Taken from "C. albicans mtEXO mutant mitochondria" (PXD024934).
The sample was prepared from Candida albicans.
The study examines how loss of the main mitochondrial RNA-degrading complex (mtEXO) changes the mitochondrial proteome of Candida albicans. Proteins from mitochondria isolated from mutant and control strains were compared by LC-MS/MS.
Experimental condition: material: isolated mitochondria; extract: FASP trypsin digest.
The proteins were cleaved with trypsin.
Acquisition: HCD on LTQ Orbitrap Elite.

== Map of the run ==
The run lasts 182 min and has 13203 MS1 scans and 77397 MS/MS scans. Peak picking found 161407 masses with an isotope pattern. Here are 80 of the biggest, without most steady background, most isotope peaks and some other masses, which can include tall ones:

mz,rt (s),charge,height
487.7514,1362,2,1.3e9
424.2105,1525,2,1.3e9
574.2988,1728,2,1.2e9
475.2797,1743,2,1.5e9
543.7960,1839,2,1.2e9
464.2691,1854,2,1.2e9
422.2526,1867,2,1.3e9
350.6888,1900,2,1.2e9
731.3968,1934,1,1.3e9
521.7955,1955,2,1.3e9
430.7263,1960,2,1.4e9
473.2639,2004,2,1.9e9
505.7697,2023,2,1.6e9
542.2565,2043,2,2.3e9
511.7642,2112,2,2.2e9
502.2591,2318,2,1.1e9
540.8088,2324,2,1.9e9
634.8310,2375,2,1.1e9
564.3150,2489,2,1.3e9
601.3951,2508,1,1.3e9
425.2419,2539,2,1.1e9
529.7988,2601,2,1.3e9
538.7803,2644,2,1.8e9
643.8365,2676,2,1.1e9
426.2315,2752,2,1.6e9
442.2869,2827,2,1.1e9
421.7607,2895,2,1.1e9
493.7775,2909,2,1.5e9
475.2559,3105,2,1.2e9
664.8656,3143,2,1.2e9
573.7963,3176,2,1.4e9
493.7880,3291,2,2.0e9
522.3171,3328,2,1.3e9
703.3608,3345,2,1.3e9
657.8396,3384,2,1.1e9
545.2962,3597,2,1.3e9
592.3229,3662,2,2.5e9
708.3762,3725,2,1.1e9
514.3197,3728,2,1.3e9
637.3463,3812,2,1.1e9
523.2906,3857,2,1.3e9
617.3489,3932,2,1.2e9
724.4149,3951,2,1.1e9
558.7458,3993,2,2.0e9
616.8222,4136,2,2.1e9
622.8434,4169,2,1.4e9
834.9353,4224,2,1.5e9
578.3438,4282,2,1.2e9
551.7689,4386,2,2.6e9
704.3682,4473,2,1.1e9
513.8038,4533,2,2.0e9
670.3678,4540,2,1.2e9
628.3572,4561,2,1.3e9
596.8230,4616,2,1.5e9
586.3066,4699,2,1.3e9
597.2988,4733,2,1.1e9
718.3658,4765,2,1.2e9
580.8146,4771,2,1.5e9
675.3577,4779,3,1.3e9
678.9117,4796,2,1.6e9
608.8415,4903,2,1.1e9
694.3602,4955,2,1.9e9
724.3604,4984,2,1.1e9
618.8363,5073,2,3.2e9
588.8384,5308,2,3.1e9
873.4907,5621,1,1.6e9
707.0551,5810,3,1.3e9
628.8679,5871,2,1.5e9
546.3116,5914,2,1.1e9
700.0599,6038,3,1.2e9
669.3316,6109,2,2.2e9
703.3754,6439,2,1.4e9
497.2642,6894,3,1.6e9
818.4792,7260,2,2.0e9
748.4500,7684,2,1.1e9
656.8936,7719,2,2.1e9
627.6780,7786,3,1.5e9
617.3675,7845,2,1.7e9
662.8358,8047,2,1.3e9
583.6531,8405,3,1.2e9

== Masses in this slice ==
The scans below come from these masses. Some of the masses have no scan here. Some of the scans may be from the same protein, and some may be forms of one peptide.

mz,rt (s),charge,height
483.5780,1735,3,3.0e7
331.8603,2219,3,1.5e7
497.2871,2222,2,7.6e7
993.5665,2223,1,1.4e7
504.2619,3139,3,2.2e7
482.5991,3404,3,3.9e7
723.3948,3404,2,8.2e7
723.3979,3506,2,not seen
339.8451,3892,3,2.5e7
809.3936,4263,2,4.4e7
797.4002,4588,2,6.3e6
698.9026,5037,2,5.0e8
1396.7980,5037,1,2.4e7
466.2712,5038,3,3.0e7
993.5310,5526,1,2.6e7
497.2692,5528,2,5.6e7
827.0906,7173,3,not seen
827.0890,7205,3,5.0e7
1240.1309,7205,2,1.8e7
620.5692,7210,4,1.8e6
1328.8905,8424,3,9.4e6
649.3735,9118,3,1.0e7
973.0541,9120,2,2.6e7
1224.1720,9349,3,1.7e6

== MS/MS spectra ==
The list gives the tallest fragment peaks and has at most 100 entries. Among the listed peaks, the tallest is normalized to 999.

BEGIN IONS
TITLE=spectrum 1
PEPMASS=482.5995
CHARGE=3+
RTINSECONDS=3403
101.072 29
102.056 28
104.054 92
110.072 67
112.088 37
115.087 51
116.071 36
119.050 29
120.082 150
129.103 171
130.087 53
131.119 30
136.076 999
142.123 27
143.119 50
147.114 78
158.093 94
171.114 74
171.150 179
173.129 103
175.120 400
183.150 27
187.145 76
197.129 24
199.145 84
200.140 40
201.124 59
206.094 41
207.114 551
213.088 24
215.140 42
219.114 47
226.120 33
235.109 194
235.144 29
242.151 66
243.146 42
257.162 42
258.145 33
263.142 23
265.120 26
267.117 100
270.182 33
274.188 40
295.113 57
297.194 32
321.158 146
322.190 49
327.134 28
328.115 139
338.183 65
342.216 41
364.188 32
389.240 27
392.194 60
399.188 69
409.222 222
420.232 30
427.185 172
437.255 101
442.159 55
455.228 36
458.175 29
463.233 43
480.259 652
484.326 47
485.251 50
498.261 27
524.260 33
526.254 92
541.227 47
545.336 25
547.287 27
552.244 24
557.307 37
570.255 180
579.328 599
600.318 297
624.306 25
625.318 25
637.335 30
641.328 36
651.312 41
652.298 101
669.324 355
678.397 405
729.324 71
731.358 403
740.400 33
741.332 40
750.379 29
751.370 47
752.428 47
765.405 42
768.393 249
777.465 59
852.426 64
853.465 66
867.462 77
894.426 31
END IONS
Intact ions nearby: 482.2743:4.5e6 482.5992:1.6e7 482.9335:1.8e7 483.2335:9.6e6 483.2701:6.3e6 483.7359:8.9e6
Labelled peaks: y1 +R (175.120), y2 +Y (338.183), y3 +A (409.222), y4 +A (480.259), y5 +V (579.328), y6 +V (678.397), y7 +V (777.465), y7(2+) (389.240), b2 +KN (243.146), b4 +PD (455.228), b5 +D (570.255), b6 +V (669.324), b7 +V (768.393), b8 +V (867.462), y1-17 (158.093), y2-17 (321.158), y3-17 (392.194), y4-17 (463.233), b2-17 (226.120), b3-18 (322.190), b4-18(2+) (219.114), b5-18 (552.244), b6-18 (651.312), b6-17 (652.298), b7-18 (750.379), b7-17 (751.370), a6 (641.328), a7 (740.400), int VA-28 (143.119), int VA (171.114), int VV-28 (171.150), int VV (199.145), int PD (213.088), int VAA (242.151), int VVA (270.182), int NPD (327.134), int PDD (328.115), int PDDV (427.185), int NPDD (442.159), int PDDVV (526.254), immonium R-17 (112.088), immonium Y (136.076)
Peptide call: KNPDDVVVVAAYR
Match confidence: firm
Next best: -
Probably mixed in: AYMYYVR [z=2] - b2 (235.109), y2 (274.188), y3 (437.255), y4 (600.318), y5 (731.358), y6 (894.426)

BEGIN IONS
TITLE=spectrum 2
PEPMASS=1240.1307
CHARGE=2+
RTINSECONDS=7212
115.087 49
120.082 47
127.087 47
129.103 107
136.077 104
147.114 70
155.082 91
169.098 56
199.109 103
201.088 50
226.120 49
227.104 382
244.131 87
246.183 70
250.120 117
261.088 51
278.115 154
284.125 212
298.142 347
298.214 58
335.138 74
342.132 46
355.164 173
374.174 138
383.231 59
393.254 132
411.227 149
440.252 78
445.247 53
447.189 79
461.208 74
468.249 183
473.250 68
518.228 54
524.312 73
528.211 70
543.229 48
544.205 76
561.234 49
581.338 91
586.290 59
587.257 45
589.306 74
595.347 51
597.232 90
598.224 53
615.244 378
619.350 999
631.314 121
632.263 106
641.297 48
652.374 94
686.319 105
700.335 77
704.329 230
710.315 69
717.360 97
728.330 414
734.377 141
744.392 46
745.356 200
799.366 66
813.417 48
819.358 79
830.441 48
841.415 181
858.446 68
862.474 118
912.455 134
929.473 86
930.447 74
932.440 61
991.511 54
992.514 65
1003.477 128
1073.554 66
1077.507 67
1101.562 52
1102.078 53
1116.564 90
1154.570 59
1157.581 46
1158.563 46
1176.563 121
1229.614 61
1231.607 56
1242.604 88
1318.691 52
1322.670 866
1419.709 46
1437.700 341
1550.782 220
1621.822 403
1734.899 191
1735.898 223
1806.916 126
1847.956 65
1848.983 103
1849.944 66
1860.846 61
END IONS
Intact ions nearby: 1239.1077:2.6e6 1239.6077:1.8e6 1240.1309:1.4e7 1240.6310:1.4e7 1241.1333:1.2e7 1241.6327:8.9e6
Labelled peaks: y1 +K (147.114), y2 +V (246.183), y3 +F (393.254), y5 +PE (619.350), y6 +D (734.377), y7 +K (862.474), y8 +E (991.511), y9 +Y (1154.570), y11 +PA (1322.670), y12 +D (1437.700), y13 +I (1550.782), y14 +A (1621.822), y15 +I (1734.899), y20(2+) (1101.562), b2 +NY (278.115), b3 +G (335.138), b5 +PE (561.234), b6 +A (632.263), b7 +L (745.356), b8 +I (858.446), b9 +A (929.473), b11 +ID (1157.581), y1-18 (129.103), y6-17 (717.360), y12-18 (1419.709), b2-17 (261.088), b5-18 (543.229), b5-17 (544.205), b6-17 (615.244), b7-17 (728.330), b8-17 (841.415), b9-17 (912.455), b21-17(2+) (1158.563), a2 (250.120), a8 (830.441), precursor-17(2+) (1231.607), int GP-28 (127.087), int GP (155.082), int PA (169.098), int PE-28 (199.109), int EA (201.088), int PE (227.104), int KD (244.131), int GPE (284.125), int PEA (298.142), int ALI (298.214), int DPE (342.132), int GPEA (355.164), int PEF (374.174), int PEAL (411.227), int YGPE (447.189), int PAYE (461.208), int PEALI (524.312), int PAYEK (589.306), int PEALIA (595.347), int PAYEKD (704.329), immonium F (120.082), immonium Y (136.077), y8 M+1 (992.514), y15 M+1 (1735.898)
Peptide call: NYGPEALIAIDPAYEKDPEFVK
Match confidence: firm
Next best: -

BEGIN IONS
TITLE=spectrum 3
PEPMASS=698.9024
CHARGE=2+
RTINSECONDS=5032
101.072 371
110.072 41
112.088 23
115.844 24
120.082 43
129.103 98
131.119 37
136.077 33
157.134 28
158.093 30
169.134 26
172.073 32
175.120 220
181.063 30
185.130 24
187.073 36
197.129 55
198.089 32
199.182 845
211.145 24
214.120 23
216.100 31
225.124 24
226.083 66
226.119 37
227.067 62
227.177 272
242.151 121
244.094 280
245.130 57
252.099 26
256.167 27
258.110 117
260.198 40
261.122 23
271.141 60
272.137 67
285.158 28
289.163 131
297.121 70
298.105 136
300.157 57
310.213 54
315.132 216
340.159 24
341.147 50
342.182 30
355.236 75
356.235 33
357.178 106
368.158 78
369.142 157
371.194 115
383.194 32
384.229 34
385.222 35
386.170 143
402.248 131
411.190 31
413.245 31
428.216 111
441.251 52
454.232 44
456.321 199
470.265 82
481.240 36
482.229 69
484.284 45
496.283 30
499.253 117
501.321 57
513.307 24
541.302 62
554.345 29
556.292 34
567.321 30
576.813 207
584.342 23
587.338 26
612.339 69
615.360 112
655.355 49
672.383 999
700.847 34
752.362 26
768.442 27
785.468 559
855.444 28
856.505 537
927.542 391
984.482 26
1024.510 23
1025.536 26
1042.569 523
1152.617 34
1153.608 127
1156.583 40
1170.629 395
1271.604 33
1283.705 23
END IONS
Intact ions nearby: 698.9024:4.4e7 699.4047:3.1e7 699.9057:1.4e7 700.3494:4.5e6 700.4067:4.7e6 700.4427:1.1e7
Labelled peaks: y1 +R (175.120), y2 +N (289.163), y3 +L (402.248), y4 +V (501.321), y5 +N (615.360), y6 +G (672.383), y7 +I (785.468), y8 +A (856.505), y9 +A (927.542), y10 +D (1042.569), y11 +Q (1170.629), y12 +I (1283.705), b2 +II (227.177), b3 +Q (355.236), b4 +D (470.265), b5 +A (541.302), b6 +A (612.339), y1-17 (158.093), y2-17 (272.137), y3-17 (385.222), y6-17 (655.355), y7-17 (768.442), y10-17 (1025.536), y11-18 (1152.617), y11-17 (1153.608), y11-18(2+) (576.813), a2 (199.182), a5 (513.307), a6 (584.342), int AI-28 (157.134), int GN (172.073), int AI (185.130), int DA (187.073), int NV (214.120), int QD-28 (216.100), int IQ (242.151), int QD (244.094), int AAI (256.167), int DAA (258.110), int GNV (271.141), int IGN (285.158), int QDA (315.132), int IQD (357.178), int DAAI (371.194), int IGNV (384.229), int QDAA (386.170), int IQDA (428.216), int NVLN (441.251), immonium Q (101.072), immonium R-17 (112.088)
Peptide call: IIQDAAIGNVLNR
Match confidence: firm
Next best: -

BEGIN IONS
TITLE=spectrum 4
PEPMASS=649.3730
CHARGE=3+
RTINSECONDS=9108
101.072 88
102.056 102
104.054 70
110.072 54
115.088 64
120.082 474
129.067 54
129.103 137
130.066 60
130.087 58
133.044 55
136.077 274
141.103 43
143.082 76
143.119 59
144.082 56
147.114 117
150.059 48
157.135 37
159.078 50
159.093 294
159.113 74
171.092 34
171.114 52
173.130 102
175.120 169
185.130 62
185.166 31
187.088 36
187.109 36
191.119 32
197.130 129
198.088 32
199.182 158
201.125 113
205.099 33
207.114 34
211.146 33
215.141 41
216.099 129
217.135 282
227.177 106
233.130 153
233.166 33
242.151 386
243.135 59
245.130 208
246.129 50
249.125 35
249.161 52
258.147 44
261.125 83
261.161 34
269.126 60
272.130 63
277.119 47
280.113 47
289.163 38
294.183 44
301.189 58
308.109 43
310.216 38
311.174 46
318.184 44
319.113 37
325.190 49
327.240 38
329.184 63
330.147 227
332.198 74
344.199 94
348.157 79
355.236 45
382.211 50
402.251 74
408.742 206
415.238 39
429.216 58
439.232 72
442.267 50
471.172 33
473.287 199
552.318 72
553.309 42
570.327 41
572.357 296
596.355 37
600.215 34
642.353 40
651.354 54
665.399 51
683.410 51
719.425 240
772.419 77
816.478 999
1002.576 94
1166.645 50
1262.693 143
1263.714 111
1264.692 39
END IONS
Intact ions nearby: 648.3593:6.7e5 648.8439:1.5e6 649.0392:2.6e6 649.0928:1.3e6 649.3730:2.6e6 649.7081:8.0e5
Labelled peaks: y1 +R (175.120), y2 +N (289.163), y3 +L (402.251), y4 +A (473.287), y5 +V (572.357), y6 +F (719.425), y7 +P (816.478), y7(2+) (408.742), y9 +SV (1002.576), y11 +PY (1262.693), b2 +GA (129.067), b3 +L (242.151), b4 +L (355.236), b5 +S (442.267), b7 +AG (570.327), b8 +L (683.410), b7-18 (552.318), b8-18 (665.399), a2 (101.072), a4 (327.240), int GL-28 (143.119), int AL-28 (157.135), int SA (159.078), int SV-28 (159.113), int GL (171.114), int LS-28 (173.130), int AL (185.130), int SV (187.109), int VP (197.130), int SAG-18 (198.088), int LL-28 (199.182), int LS (201.125), int LP (211.146), int SAG (216.099), int PF-28 (217.135), int LL (227.177), int PY-28 (233.130), int PF (245.130), int PY (261.125), int FVA (318.184), int LSAG (329.184), int PYS-18 (330.147), int VPF (344.199), int PYS (348.157), int PFVA (415.238), immonium F (120.082), immonium Y (136.077)
Peptide call: GALLSAGLPYSVPFVALNR at M+1
Match confidence: firm
Next best: -

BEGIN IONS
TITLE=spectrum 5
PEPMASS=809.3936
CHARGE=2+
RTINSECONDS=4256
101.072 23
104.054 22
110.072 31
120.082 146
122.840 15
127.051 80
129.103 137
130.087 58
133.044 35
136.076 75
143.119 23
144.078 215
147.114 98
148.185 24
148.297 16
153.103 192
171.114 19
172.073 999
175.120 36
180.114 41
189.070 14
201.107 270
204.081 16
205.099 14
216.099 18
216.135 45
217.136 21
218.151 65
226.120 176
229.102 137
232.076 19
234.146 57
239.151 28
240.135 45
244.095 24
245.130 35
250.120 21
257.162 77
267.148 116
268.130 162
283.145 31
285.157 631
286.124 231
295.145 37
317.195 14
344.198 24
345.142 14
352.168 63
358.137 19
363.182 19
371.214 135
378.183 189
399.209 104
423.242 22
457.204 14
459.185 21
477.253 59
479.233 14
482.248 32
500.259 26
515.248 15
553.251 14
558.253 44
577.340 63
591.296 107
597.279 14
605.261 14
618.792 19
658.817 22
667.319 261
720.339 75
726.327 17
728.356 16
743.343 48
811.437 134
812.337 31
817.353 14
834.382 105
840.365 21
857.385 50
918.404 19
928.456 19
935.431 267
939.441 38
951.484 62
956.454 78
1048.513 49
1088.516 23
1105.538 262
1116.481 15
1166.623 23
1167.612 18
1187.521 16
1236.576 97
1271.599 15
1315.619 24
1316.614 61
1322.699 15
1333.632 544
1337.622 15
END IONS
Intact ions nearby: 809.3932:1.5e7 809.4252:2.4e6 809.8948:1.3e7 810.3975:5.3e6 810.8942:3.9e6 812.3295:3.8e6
Labelled peaks: y1 +K (147.114), y2 +A (218.151), y3 +C(cam) (378.183), y4 +V (477.253), y5 +N (591.296), y6 +E (720.339), y7 +N (834.382), y8 +T (935.431), y9 +I (1048.513), y10 +G (1105.538), y11 +M (1236.576), y11(2+) (618.792), y12 +P (1333.632), y12(2+) (667.319), b2 +NG (172.073), b3 +I (285.157), y1-18 (129.103), y1-17 (130.087), y7-17 (817.353), y8-17 (918.404), y10-17 (1088.516), y12-18 (1315.619), y12-17 (1316.614), b3-18 (267.148), b3-17 (268.130), b6-17 (553.251), a2 (144.078), a3 (257.162), int GI-28 (143.119), int GI (171.114), int MG (189.070), int PM-28 (201.107), int C(cam)A-28 (204.081), int TN (216.099), int PM (229.102), int C(cam)A (232.076), int NE (244.095), int PMG (286.124), int TNE (345.142), int NEN (358.137), int GIPM (399.209), int NENV (457.204), int TNEN (459.185), int PMGIT (500.259), immonium M (104.054), immonium C(cam) (133.044)
Peptide call: NGIPMGITNENVC(cam)AK
Match confidence: firm
Next best: -

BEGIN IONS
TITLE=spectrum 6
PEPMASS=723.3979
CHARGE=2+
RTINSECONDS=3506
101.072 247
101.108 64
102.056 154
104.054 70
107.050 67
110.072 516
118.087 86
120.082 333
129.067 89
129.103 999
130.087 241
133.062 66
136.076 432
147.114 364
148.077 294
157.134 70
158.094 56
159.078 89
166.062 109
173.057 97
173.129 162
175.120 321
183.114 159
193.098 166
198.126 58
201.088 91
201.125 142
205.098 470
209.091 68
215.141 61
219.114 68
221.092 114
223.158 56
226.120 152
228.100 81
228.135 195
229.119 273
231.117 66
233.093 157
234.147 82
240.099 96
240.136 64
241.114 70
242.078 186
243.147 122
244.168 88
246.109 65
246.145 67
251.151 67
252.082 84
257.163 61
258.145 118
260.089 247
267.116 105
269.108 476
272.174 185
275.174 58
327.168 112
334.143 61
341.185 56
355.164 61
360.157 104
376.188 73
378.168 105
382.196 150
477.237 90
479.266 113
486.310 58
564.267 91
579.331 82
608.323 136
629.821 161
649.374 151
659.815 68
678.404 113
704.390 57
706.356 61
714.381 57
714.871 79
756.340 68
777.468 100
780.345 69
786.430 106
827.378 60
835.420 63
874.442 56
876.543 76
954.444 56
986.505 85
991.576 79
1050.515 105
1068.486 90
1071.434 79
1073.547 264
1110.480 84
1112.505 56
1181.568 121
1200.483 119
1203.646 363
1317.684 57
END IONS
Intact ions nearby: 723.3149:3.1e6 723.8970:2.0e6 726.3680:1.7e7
The same neutral mass as scan 1, in a different charge state, but 2 min later. The peaks in common include scan 1's b2, y1, y5, y6 and y7.
Labelled peaks: y1 +R (175.120), y5 (579.331), y6 +V (678.404), y7 +V (777.468), y8 +V (876.543), y9 +D (991.576), y11 +PD (1203.646), y12 +N (1317.684), b2 +KN (243.147), y1-17 (158.094), b2-17 (226.120), b7-17(2+) (376.188), a1 (101.108), precursor-18(2+) (714.381), precursor-17(2+) (714.871), immonium Y (136.076)
Peptide call: KNPDDVVVVAAYR
Match confidence: firm
Next best: -

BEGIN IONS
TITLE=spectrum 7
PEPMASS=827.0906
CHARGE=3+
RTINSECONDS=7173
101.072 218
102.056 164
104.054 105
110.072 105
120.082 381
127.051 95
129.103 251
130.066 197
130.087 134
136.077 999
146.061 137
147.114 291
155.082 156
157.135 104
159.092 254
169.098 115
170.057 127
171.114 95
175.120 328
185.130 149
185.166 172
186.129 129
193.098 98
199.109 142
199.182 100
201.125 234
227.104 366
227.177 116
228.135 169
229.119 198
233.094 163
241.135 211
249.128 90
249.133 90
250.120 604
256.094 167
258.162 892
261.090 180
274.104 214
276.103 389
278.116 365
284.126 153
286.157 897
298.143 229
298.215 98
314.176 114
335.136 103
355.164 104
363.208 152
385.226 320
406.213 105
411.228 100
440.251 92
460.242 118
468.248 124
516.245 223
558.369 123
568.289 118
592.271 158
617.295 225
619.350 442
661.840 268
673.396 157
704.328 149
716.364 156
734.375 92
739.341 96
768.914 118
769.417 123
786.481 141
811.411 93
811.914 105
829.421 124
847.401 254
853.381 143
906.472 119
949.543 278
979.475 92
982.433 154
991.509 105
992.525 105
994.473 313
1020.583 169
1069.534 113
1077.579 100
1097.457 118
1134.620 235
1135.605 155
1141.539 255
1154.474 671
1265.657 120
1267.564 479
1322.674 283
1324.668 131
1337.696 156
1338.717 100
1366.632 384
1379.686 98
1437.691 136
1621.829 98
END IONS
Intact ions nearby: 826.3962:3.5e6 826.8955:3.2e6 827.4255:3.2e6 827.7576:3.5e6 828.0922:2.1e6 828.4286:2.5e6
The same neutral mass as scan 2, in a different charge state. The peaks in common include scan 2's b3, y1, y5, y6, y8, y11, y12 and y14.
Labelled peaks: y1 +K (147.114), y5 (619.350), y6 +D (734.375), y8 +EK (991.509), y11 +PAY (1322.674), y11(2+) (661.840), y12 +D (1437.691), y14 +AI (1621.829), y14(2+) (811.411), b2 +NY (278.116), b3 +G (335.136), b18(2+) (979.475), y1-18 (129.103), y1-17 (130.087), y6-18 (716.364), b2-17 (261.090), a2 (250.120), int GPE (284.126), int PEA (298.143), int ALI (298.215), int GPEA (355.164), int PEAL (411.228), int PAYEKD (704.328), immonium E (102.056), immonium F (120.082), immonium Y (136.077), y14(2+) M+1 (811.914)
Peptide call: NYGPEALIAIDPAYEKDPEFVK
Match confidence: good
Next best: -

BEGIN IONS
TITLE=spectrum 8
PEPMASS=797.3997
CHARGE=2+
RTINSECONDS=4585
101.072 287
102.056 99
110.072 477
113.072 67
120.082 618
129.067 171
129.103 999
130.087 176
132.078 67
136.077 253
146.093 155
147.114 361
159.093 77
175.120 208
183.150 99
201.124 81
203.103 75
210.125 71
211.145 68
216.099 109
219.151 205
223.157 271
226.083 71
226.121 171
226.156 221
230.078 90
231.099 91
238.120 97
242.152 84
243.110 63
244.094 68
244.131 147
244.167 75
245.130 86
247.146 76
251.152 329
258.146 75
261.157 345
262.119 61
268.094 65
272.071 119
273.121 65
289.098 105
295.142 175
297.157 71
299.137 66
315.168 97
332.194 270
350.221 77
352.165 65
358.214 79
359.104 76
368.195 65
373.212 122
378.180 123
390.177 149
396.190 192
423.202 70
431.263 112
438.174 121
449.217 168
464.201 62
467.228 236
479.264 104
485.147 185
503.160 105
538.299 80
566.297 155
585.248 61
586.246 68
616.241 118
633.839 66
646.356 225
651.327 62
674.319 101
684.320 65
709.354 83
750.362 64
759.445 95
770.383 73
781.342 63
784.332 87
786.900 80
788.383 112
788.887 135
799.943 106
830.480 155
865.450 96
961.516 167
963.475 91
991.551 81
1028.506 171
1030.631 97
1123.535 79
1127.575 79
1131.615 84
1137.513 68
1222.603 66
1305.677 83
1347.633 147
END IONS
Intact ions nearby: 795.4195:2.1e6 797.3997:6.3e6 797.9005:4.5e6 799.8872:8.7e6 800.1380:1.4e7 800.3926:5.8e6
Labelled peaks: y1 +K (147.114), y2 +N (261.157), y3 +A (332.194), y4 +V (431.263), y6 +SQ (646.356), y7 +I (759.445), y8 +A (830.480), y9 +M (961.516), y11 +GL (1131.615), y13 +SS (1305.677), b2 +QC(cam) (289.098), y1-18 (129.103), y1-17 (130.087), y2-17 (244.131), y3-17 (315.168), b2-17 (272.071), b3-17 (359.104), b5-17 (503.160), b6-17 (616.241), a1 (101.072), precursor-18(2+) (788.383), precursor-17(2+) (788.887), int SGL (258.146)
Peptide call: QC(cam)SSGLMAISQVANK
Match confidence: good
Next best: -

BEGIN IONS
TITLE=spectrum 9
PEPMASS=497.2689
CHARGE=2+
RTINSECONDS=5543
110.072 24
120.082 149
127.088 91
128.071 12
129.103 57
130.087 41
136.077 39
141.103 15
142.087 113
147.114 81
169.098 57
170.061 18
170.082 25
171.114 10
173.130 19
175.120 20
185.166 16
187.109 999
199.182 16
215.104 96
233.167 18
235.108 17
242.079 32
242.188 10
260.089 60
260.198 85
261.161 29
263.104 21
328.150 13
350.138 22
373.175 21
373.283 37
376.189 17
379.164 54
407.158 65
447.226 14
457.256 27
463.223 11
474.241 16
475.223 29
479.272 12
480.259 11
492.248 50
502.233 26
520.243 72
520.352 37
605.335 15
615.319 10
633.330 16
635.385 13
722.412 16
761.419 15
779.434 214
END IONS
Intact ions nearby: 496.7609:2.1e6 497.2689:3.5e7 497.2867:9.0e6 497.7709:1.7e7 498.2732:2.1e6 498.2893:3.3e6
Labelled peaks: y1 +K (147.114), y2 +L (260.198), y3 +L (373.283), y4 +F (520.352), y5 +D (635.385), y6 +S (722.412), y7 +G (779.434), b2 +DV (215.104), y1-18 (129.103), y1-17 (130.087), y2-18 (242.188), y7-18 (761.419), a2 (187.109), int FL-28 (233.167), int DF-28 (235.108), int GSD-18 (242.079), int GSD (260.089), int FL (261.161), int DF (263.104), int SDF (350.138), int DFL (376.189), int GSDF (407.158), int SDFL (463.223), immonium F (120.082)
Peptide call: DVGSDFLLK
Match confidence: firm
Next best: -

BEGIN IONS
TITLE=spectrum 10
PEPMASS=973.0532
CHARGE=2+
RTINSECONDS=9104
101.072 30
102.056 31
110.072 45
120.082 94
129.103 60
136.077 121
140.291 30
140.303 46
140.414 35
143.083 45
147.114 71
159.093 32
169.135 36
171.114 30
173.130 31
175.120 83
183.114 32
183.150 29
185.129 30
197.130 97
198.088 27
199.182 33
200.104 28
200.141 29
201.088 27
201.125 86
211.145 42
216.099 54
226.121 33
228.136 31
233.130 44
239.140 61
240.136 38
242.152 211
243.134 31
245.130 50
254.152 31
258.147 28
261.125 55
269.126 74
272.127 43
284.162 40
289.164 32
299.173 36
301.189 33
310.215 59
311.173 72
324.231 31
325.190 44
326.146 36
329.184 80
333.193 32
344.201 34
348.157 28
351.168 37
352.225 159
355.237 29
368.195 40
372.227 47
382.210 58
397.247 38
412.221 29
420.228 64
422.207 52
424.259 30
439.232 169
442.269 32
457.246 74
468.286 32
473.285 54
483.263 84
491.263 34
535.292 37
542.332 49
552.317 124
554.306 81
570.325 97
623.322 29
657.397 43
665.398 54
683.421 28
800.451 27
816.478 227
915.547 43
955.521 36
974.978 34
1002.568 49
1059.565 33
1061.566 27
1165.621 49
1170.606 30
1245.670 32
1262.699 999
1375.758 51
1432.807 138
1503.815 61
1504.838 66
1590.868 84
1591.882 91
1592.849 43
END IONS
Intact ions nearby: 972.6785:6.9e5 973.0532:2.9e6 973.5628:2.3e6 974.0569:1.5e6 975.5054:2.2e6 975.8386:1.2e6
Labelled peaks: y1 +R (175.120), y2 +N (289.164), y4 +AL (473.285), y7 +PFV (816.478), y8 +V (915.547), y9 +S (1002.568), y11 +PY (1262.699), y13 +GL (1432.807), y15 +SA (1590.868), b3 +GAL (242.152), b4 +L (355.237), b5 +S (442.269), b7 +AG (570.325), b8 +L (683.421), y11-17 (1245.670), b5-18 (424.259), b7-18 (552.317), b8-18 (665.398), a2 (101.072), a7 (542.332), int VP-28 (169.135), int GL (171.114), int LS-28 (173.130), int LS-18 (183.114), int LP-28 (183.150), int AL (185.129), int VP (197.130), int SAG-18 (198.088), int LN-28 (200.141), int LS (201.125), int LP (211.145), int SAG (216.099), int LN (228.136), int PY-28 (233.130), int PF (245.130), int PY (261.125), int SVP (284.162), int ALN (299.173), int LSAG (329.184), int VPF (344.201), int PYS (348.157), immonium F (120.082), immonium Y (136.077), y15 M+1 (1591.882)
Peptide call: GALLSAGLPYSVPFVALNR
Match confidence: firm
Next best: -

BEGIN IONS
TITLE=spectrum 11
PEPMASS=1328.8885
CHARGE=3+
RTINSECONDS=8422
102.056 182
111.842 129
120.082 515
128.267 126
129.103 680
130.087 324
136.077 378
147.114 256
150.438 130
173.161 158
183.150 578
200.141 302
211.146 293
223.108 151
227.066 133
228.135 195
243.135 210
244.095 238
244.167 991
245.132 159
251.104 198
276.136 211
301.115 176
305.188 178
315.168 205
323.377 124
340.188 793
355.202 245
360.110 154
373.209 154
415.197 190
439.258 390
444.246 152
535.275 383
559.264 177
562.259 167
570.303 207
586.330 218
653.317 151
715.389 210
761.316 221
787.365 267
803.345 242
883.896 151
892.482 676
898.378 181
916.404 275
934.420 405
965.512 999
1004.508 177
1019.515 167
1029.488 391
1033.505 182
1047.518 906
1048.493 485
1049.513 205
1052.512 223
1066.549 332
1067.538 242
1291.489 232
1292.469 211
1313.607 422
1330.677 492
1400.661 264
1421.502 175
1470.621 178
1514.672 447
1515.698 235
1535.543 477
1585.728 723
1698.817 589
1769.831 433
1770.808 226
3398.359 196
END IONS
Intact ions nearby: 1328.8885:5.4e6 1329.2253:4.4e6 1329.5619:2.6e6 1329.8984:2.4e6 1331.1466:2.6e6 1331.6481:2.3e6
Labelled peaks: y1 +K (147.114), y2 +P (244.167), y3 +E (373.209), y4 +A (444.246), y7 +DED (803.345), y11 (1291.489), b3 +EGK (315.168), b8 (934.420), y1-18 (129.103), y1-17 (130.087), y3-18 (355.202), b4-17(2+) (223.108), b8-18 (916.404), b9-18 (1029.488), a1 (102.056), int PIE (340.188), int PIEV (439.258), int PIEVF (586.330), immonium F (120.082)
Peptide call: EGKFDDEILPIEVFQEDEDAEDEDEDEDEDAEPK at M+1
Match confidence: fair
Next best: EGKFDDEILPIEVFQ(deam)EDEDAEDEDEDEDEDAEPK - speculative
Deamidation and a 13C precursor both add about 1 Da.

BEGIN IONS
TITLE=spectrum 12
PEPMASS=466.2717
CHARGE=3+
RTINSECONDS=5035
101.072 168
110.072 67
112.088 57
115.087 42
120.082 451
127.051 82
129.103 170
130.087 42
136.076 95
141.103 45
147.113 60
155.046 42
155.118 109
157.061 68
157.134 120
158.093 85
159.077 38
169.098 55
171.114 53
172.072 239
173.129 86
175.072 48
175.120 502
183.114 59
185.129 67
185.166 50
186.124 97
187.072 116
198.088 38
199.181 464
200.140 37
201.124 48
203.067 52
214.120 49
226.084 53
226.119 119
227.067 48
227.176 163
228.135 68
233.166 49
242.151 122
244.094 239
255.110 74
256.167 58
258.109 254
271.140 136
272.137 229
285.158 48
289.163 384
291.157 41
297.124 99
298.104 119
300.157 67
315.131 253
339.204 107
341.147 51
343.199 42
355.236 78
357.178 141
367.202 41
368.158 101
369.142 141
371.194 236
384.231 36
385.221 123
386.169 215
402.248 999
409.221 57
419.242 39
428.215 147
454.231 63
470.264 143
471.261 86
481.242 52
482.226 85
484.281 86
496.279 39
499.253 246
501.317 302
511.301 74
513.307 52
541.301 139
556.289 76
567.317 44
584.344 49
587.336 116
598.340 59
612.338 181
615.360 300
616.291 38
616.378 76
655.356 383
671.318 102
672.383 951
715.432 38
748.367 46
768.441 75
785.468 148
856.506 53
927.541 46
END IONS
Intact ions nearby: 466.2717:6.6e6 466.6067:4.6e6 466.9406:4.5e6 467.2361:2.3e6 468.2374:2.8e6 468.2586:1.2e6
Same neutral mass as scan 3, in a different charge state and at about the same time. The peaks in common include that scan's y2, y3, y4, y5, y6, y7, y8 and y9.
Labelled peaks: y1 +R (175.120), y2 +N (289.163), y3 +L (402.248), y4 +V (501.317), y5 +N (615.360), y6 +G (672.383), y7 +I (785.468), y8 +A (856.506), y9 +A (927.541), b2 +II (227.176), b3 +Q (355.236), b4 +D (470.264), b5 +A (541.301), b6 +A (612.338), y1-17 (158.093), y2-17 (272.137), y3-17 (385.221), y6-17 (655.356), y7-17 (768.441), a2 (199.181), a5 (513.307), a6 (584.344), int AI-28 (157.134), int DA-28 (159.077), int IG (171.114), int GN (172.072), int AI (185.129), int NV-28 (186.124), int DA (187.072), int LN-28 (200.140), int NV (214.120), int LN (228.135), int IQ (242.151), int QD (244.094), int AAI (256.167), int DAA (258.109), int GNV (271.140), int IGN (285.158), int QDA (315.131), int IQD (357.178), int DAAI (371.194), int QDAA (386.169), int IQDA (428.215), immonium Q (101.072), immonium R-17 (112.088)
Peptide call: IIQDAAIGNVLNR
Match confidence: firm
Next best: -

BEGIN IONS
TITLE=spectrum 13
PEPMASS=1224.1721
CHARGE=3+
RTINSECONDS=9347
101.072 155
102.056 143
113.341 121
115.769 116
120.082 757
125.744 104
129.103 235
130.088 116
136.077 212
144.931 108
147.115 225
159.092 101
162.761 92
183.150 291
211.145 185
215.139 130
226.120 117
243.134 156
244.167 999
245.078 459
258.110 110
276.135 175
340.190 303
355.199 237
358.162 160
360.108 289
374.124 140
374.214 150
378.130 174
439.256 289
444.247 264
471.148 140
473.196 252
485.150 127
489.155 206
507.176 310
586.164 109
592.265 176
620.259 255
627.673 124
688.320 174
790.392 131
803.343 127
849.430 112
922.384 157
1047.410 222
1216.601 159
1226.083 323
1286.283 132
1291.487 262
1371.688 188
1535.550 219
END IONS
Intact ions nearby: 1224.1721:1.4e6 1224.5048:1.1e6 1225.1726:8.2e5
Labelled peaks: y1 +K (147.115), y2 +P (244.167), y4 +AE (444.247), y6 +ED (688.320), y7 +D (803.343), y9 +DE (1047.410), y11 +DE (1291.487), y13 +DE (1535.550), b3 +FDD (378.130), b4 +E (507.176), b5 +I (620.259), y1-18 (129.103), y1-17 (130.088), y3-18 (355.199), a5 (592.265), int LP-28 (183.150), int LP (211.145), int EI-28 (215.139), int EI (243.134), int DE (245.078), int QE (258.110), int FQ (276.135), int PIE (340.190), int DEI (358.162), int DDE (360.108), int EDE (374.124), int PIEV (439.256), immonium Q (101.072), immonium E (102.056), immonium F (120.082)
Peptide call: FDDEILPIEVFQEDEDAEDEDEDEDEDAEPK at M+1
Match confidence: good
Next best: -

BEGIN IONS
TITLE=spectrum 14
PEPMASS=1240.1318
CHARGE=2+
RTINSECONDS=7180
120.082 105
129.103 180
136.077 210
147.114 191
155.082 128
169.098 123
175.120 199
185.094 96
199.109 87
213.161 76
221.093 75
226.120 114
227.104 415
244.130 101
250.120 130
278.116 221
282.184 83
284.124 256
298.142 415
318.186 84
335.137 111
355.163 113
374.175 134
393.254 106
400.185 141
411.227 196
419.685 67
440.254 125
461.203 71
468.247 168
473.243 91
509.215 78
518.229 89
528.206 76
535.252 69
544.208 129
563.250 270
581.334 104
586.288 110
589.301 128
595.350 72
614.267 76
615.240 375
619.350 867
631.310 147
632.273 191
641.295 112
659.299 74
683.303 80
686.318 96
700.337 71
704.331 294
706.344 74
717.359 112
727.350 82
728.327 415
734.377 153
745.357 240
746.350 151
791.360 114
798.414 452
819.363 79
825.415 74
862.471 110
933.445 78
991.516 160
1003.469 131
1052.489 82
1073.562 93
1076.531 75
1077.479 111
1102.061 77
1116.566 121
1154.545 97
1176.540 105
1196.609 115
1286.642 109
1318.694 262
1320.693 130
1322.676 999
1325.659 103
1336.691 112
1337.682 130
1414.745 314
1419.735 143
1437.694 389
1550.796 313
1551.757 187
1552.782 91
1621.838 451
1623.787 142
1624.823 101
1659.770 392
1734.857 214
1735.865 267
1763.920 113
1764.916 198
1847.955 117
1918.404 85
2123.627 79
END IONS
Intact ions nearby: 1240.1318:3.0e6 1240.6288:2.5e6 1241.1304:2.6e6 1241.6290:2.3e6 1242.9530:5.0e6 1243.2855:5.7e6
The same neutral mass as scan 7, in a different charge state and at about the same time. The peaks in common include scan 7's b3, y1, y5, y6, y8, y11, y12 and y14.
Labelled peaks: y1 +K (147.114), y3 +FV (393.254), y5 +PE (619.350), y6 +D (734.377), y7 +K (862.471), y8 +E (991.516), y11 +PAY (1322.676), y12 +D (1437.694), y13 +I (1550.796), y14 +A (1621.838), b2 +NY (278.116), b3 +G (335.137), b6 +PEA (632.273), b7 +L (745.357), y1-18 (129.103), y6-17 (717.359), b5-17 (544.208), b6-18 (614.267), b6-17 (615.240), b7-18 (727.350), b7-17 (728.327), a2 (250.120), int GPE (284.124), int PEA (298.142), int GPEA (355.163), int PEF (374.175), int PEAL (411.227), int PEFV (473.243), int PAYEK (589.301), int PEALIA (595.350), int PAYEKD (704.331), immonium F (120.082), immonium Y (136.077)
Peptide call: NYGPEALIAIDPAYEKDPEFVK
Match confidence: firm
Next best: -

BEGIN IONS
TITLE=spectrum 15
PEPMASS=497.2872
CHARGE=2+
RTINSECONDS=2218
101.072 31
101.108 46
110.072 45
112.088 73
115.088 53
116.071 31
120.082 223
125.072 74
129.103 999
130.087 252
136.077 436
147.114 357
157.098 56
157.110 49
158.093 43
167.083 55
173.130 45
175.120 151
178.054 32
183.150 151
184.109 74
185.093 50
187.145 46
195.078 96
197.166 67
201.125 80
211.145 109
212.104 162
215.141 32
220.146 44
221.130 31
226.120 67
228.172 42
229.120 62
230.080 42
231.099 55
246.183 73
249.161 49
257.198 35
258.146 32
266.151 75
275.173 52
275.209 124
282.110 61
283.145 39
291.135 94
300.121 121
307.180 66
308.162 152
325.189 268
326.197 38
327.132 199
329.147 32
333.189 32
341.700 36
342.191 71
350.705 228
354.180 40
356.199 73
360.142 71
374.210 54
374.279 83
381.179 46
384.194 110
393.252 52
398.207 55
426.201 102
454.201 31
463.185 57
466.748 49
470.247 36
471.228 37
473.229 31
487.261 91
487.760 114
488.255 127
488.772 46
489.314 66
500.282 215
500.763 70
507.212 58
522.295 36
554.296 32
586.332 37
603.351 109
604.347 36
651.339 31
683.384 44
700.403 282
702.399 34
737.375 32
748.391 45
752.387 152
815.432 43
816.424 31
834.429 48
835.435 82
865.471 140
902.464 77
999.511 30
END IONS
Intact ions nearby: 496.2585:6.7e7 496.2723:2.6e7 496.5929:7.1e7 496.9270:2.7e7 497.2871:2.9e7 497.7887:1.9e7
Labelled peaks: y1 +K (147.114), y2 +V (246.183), y3 +F (393.252), y4 +E (522.295), y5 +E (651.339), y6 +T (752.387), y7 +L (865.471), b6 (748.391), y1-18 (129.103), y1-17 (130.087), y2-18 (228.172), a1 (101.108), precursor-17(2+) (488.772), immonium F (120.082)
Peptide call: KLTEEFVK
Match confidence: firm
Next best: -
Probably mixed in: NPIYPSDPNDVKK [z=3] - b2 (212.104), y2 (275.209), b3 (325.189), y3 (374.279), b4 (488.255), y5 (603.351), y6 (700.403), y7 (815.432), y8 (902.464), y9 (999.511)

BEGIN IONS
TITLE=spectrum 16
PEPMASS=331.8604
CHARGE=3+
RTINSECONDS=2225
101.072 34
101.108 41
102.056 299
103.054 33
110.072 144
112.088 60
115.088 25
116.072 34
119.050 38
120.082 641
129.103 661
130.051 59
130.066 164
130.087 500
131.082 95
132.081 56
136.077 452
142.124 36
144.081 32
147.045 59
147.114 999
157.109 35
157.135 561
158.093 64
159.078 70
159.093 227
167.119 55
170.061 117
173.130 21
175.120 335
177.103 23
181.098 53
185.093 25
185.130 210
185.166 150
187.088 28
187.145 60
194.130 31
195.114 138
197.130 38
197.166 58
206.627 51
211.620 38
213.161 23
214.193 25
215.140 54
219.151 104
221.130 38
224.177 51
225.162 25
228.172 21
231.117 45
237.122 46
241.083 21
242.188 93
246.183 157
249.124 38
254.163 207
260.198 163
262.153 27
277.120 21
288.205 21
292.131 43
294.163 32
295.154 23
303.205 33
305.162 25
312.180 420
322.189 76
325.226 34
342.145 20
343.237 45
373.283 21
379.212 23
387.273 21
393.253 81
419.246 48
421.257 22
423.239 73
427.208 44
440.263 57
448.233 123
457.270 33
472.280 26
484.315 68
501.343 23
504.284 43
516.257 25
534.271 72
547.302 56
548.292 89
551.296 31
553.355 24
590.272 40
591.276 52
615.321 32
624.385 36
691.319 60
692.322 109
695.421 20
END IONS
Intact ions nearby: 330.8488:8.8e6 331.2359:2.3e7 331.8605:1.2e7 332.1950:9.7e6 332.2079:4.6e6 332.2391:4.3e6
Same neutral mass as scan 15, in a different charge state and at about the same time. Recurring here: scan 15's y1, y2 and y3.
Labelled peaks: y1 +K (147.114), y2 +V (246.183), y3 +F (393.253), y3(2+) (197.130), b2 +KL (242.188), b3 +T (343.237), b4 +E (472.280), y1-18 (129.103), y1-17 (130.087), y2-18 (228.172), y4-18 (504.284), b2-18 (224.177), b2-17 (225.162), b3-18 (325.226), a1 (101.108), a2 (214.193), immonium E (102.056), immonium F (120.082)
Peptide call: KLTEEFVK
Match confidence: firm
Next best: -

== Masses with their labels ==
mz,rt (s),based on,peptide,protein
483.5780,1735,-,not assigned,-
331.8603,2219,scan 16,KLTEEFVK,FOX3
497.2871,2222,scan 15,KLTEEFVK,FOX3
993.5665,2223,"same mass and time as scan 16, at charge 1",KLTEEFVK,FOX3
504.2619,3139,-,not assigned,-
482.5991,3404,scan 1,KNPDDVVVVAAYR,FOX3
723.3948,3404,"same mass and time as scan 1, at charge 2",KNPDDVVVVAAYR,FOX3
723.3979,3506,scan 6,KNPDDVVVVAAYR,FOX3
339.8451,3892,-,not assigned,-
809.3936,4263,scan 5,NGIPMGITNENVC(cam)AK,FOX3
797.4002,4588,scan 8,QC(cam)SSGLMAISQVANK,FOX3
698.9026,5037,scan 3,IIQDAAIGNVLNR,FOX3
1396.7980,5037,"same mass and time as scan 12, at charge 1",IIQDAAIGNVLNR,FOX3
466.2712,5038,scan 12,IIQDAAIGNVLNR,FOX3
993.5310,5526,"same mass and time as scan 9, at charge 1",DVGSDFLLK,FOX3
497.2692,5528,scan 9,DVGSDFLLK,FOX3
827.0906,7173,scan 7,NYGPEALIAIDPAYEKDPEFVK,FOX3
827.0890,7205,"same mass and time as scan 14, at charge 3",NYGPEALIAIDPAYEKDPEFVK,FOX3
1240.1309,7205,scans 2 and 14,NYGPEALIAIDPAYEKDPEFVK,FOX3
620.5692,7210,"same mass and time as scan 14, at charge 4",NYGPEALIAIDPAYEKDPEFVK,FOX3
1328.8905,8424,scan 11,EGKFDDEILPIEVFQEDEDAEDEDEDEDEDAEPK at M+1 (uncertain),FOX3
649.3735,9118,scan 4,GALLSAGLPYSVPFVALNR at M+1,FOX3
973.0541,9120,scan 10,GALLSAGLPYSVPFVALNR,FOX3
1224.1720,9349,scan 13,FDDEILPIEVFQEDEDAEDEDEDEDEDAEPK at M+1,FOX3

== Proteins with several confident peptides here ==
- Scans 1, 2, 3, 4, 5, 6, 7, 8, 9, 10, 11, 12, 13, 14, 15 and 16: 10 peptides of acetyl-CoA C-acyltransferase (FOX3, Q5AJ90). These scans cover residues 10-22, 35-51, 59-71, 80-113, 133-169 and 194-227 of its 410 residues.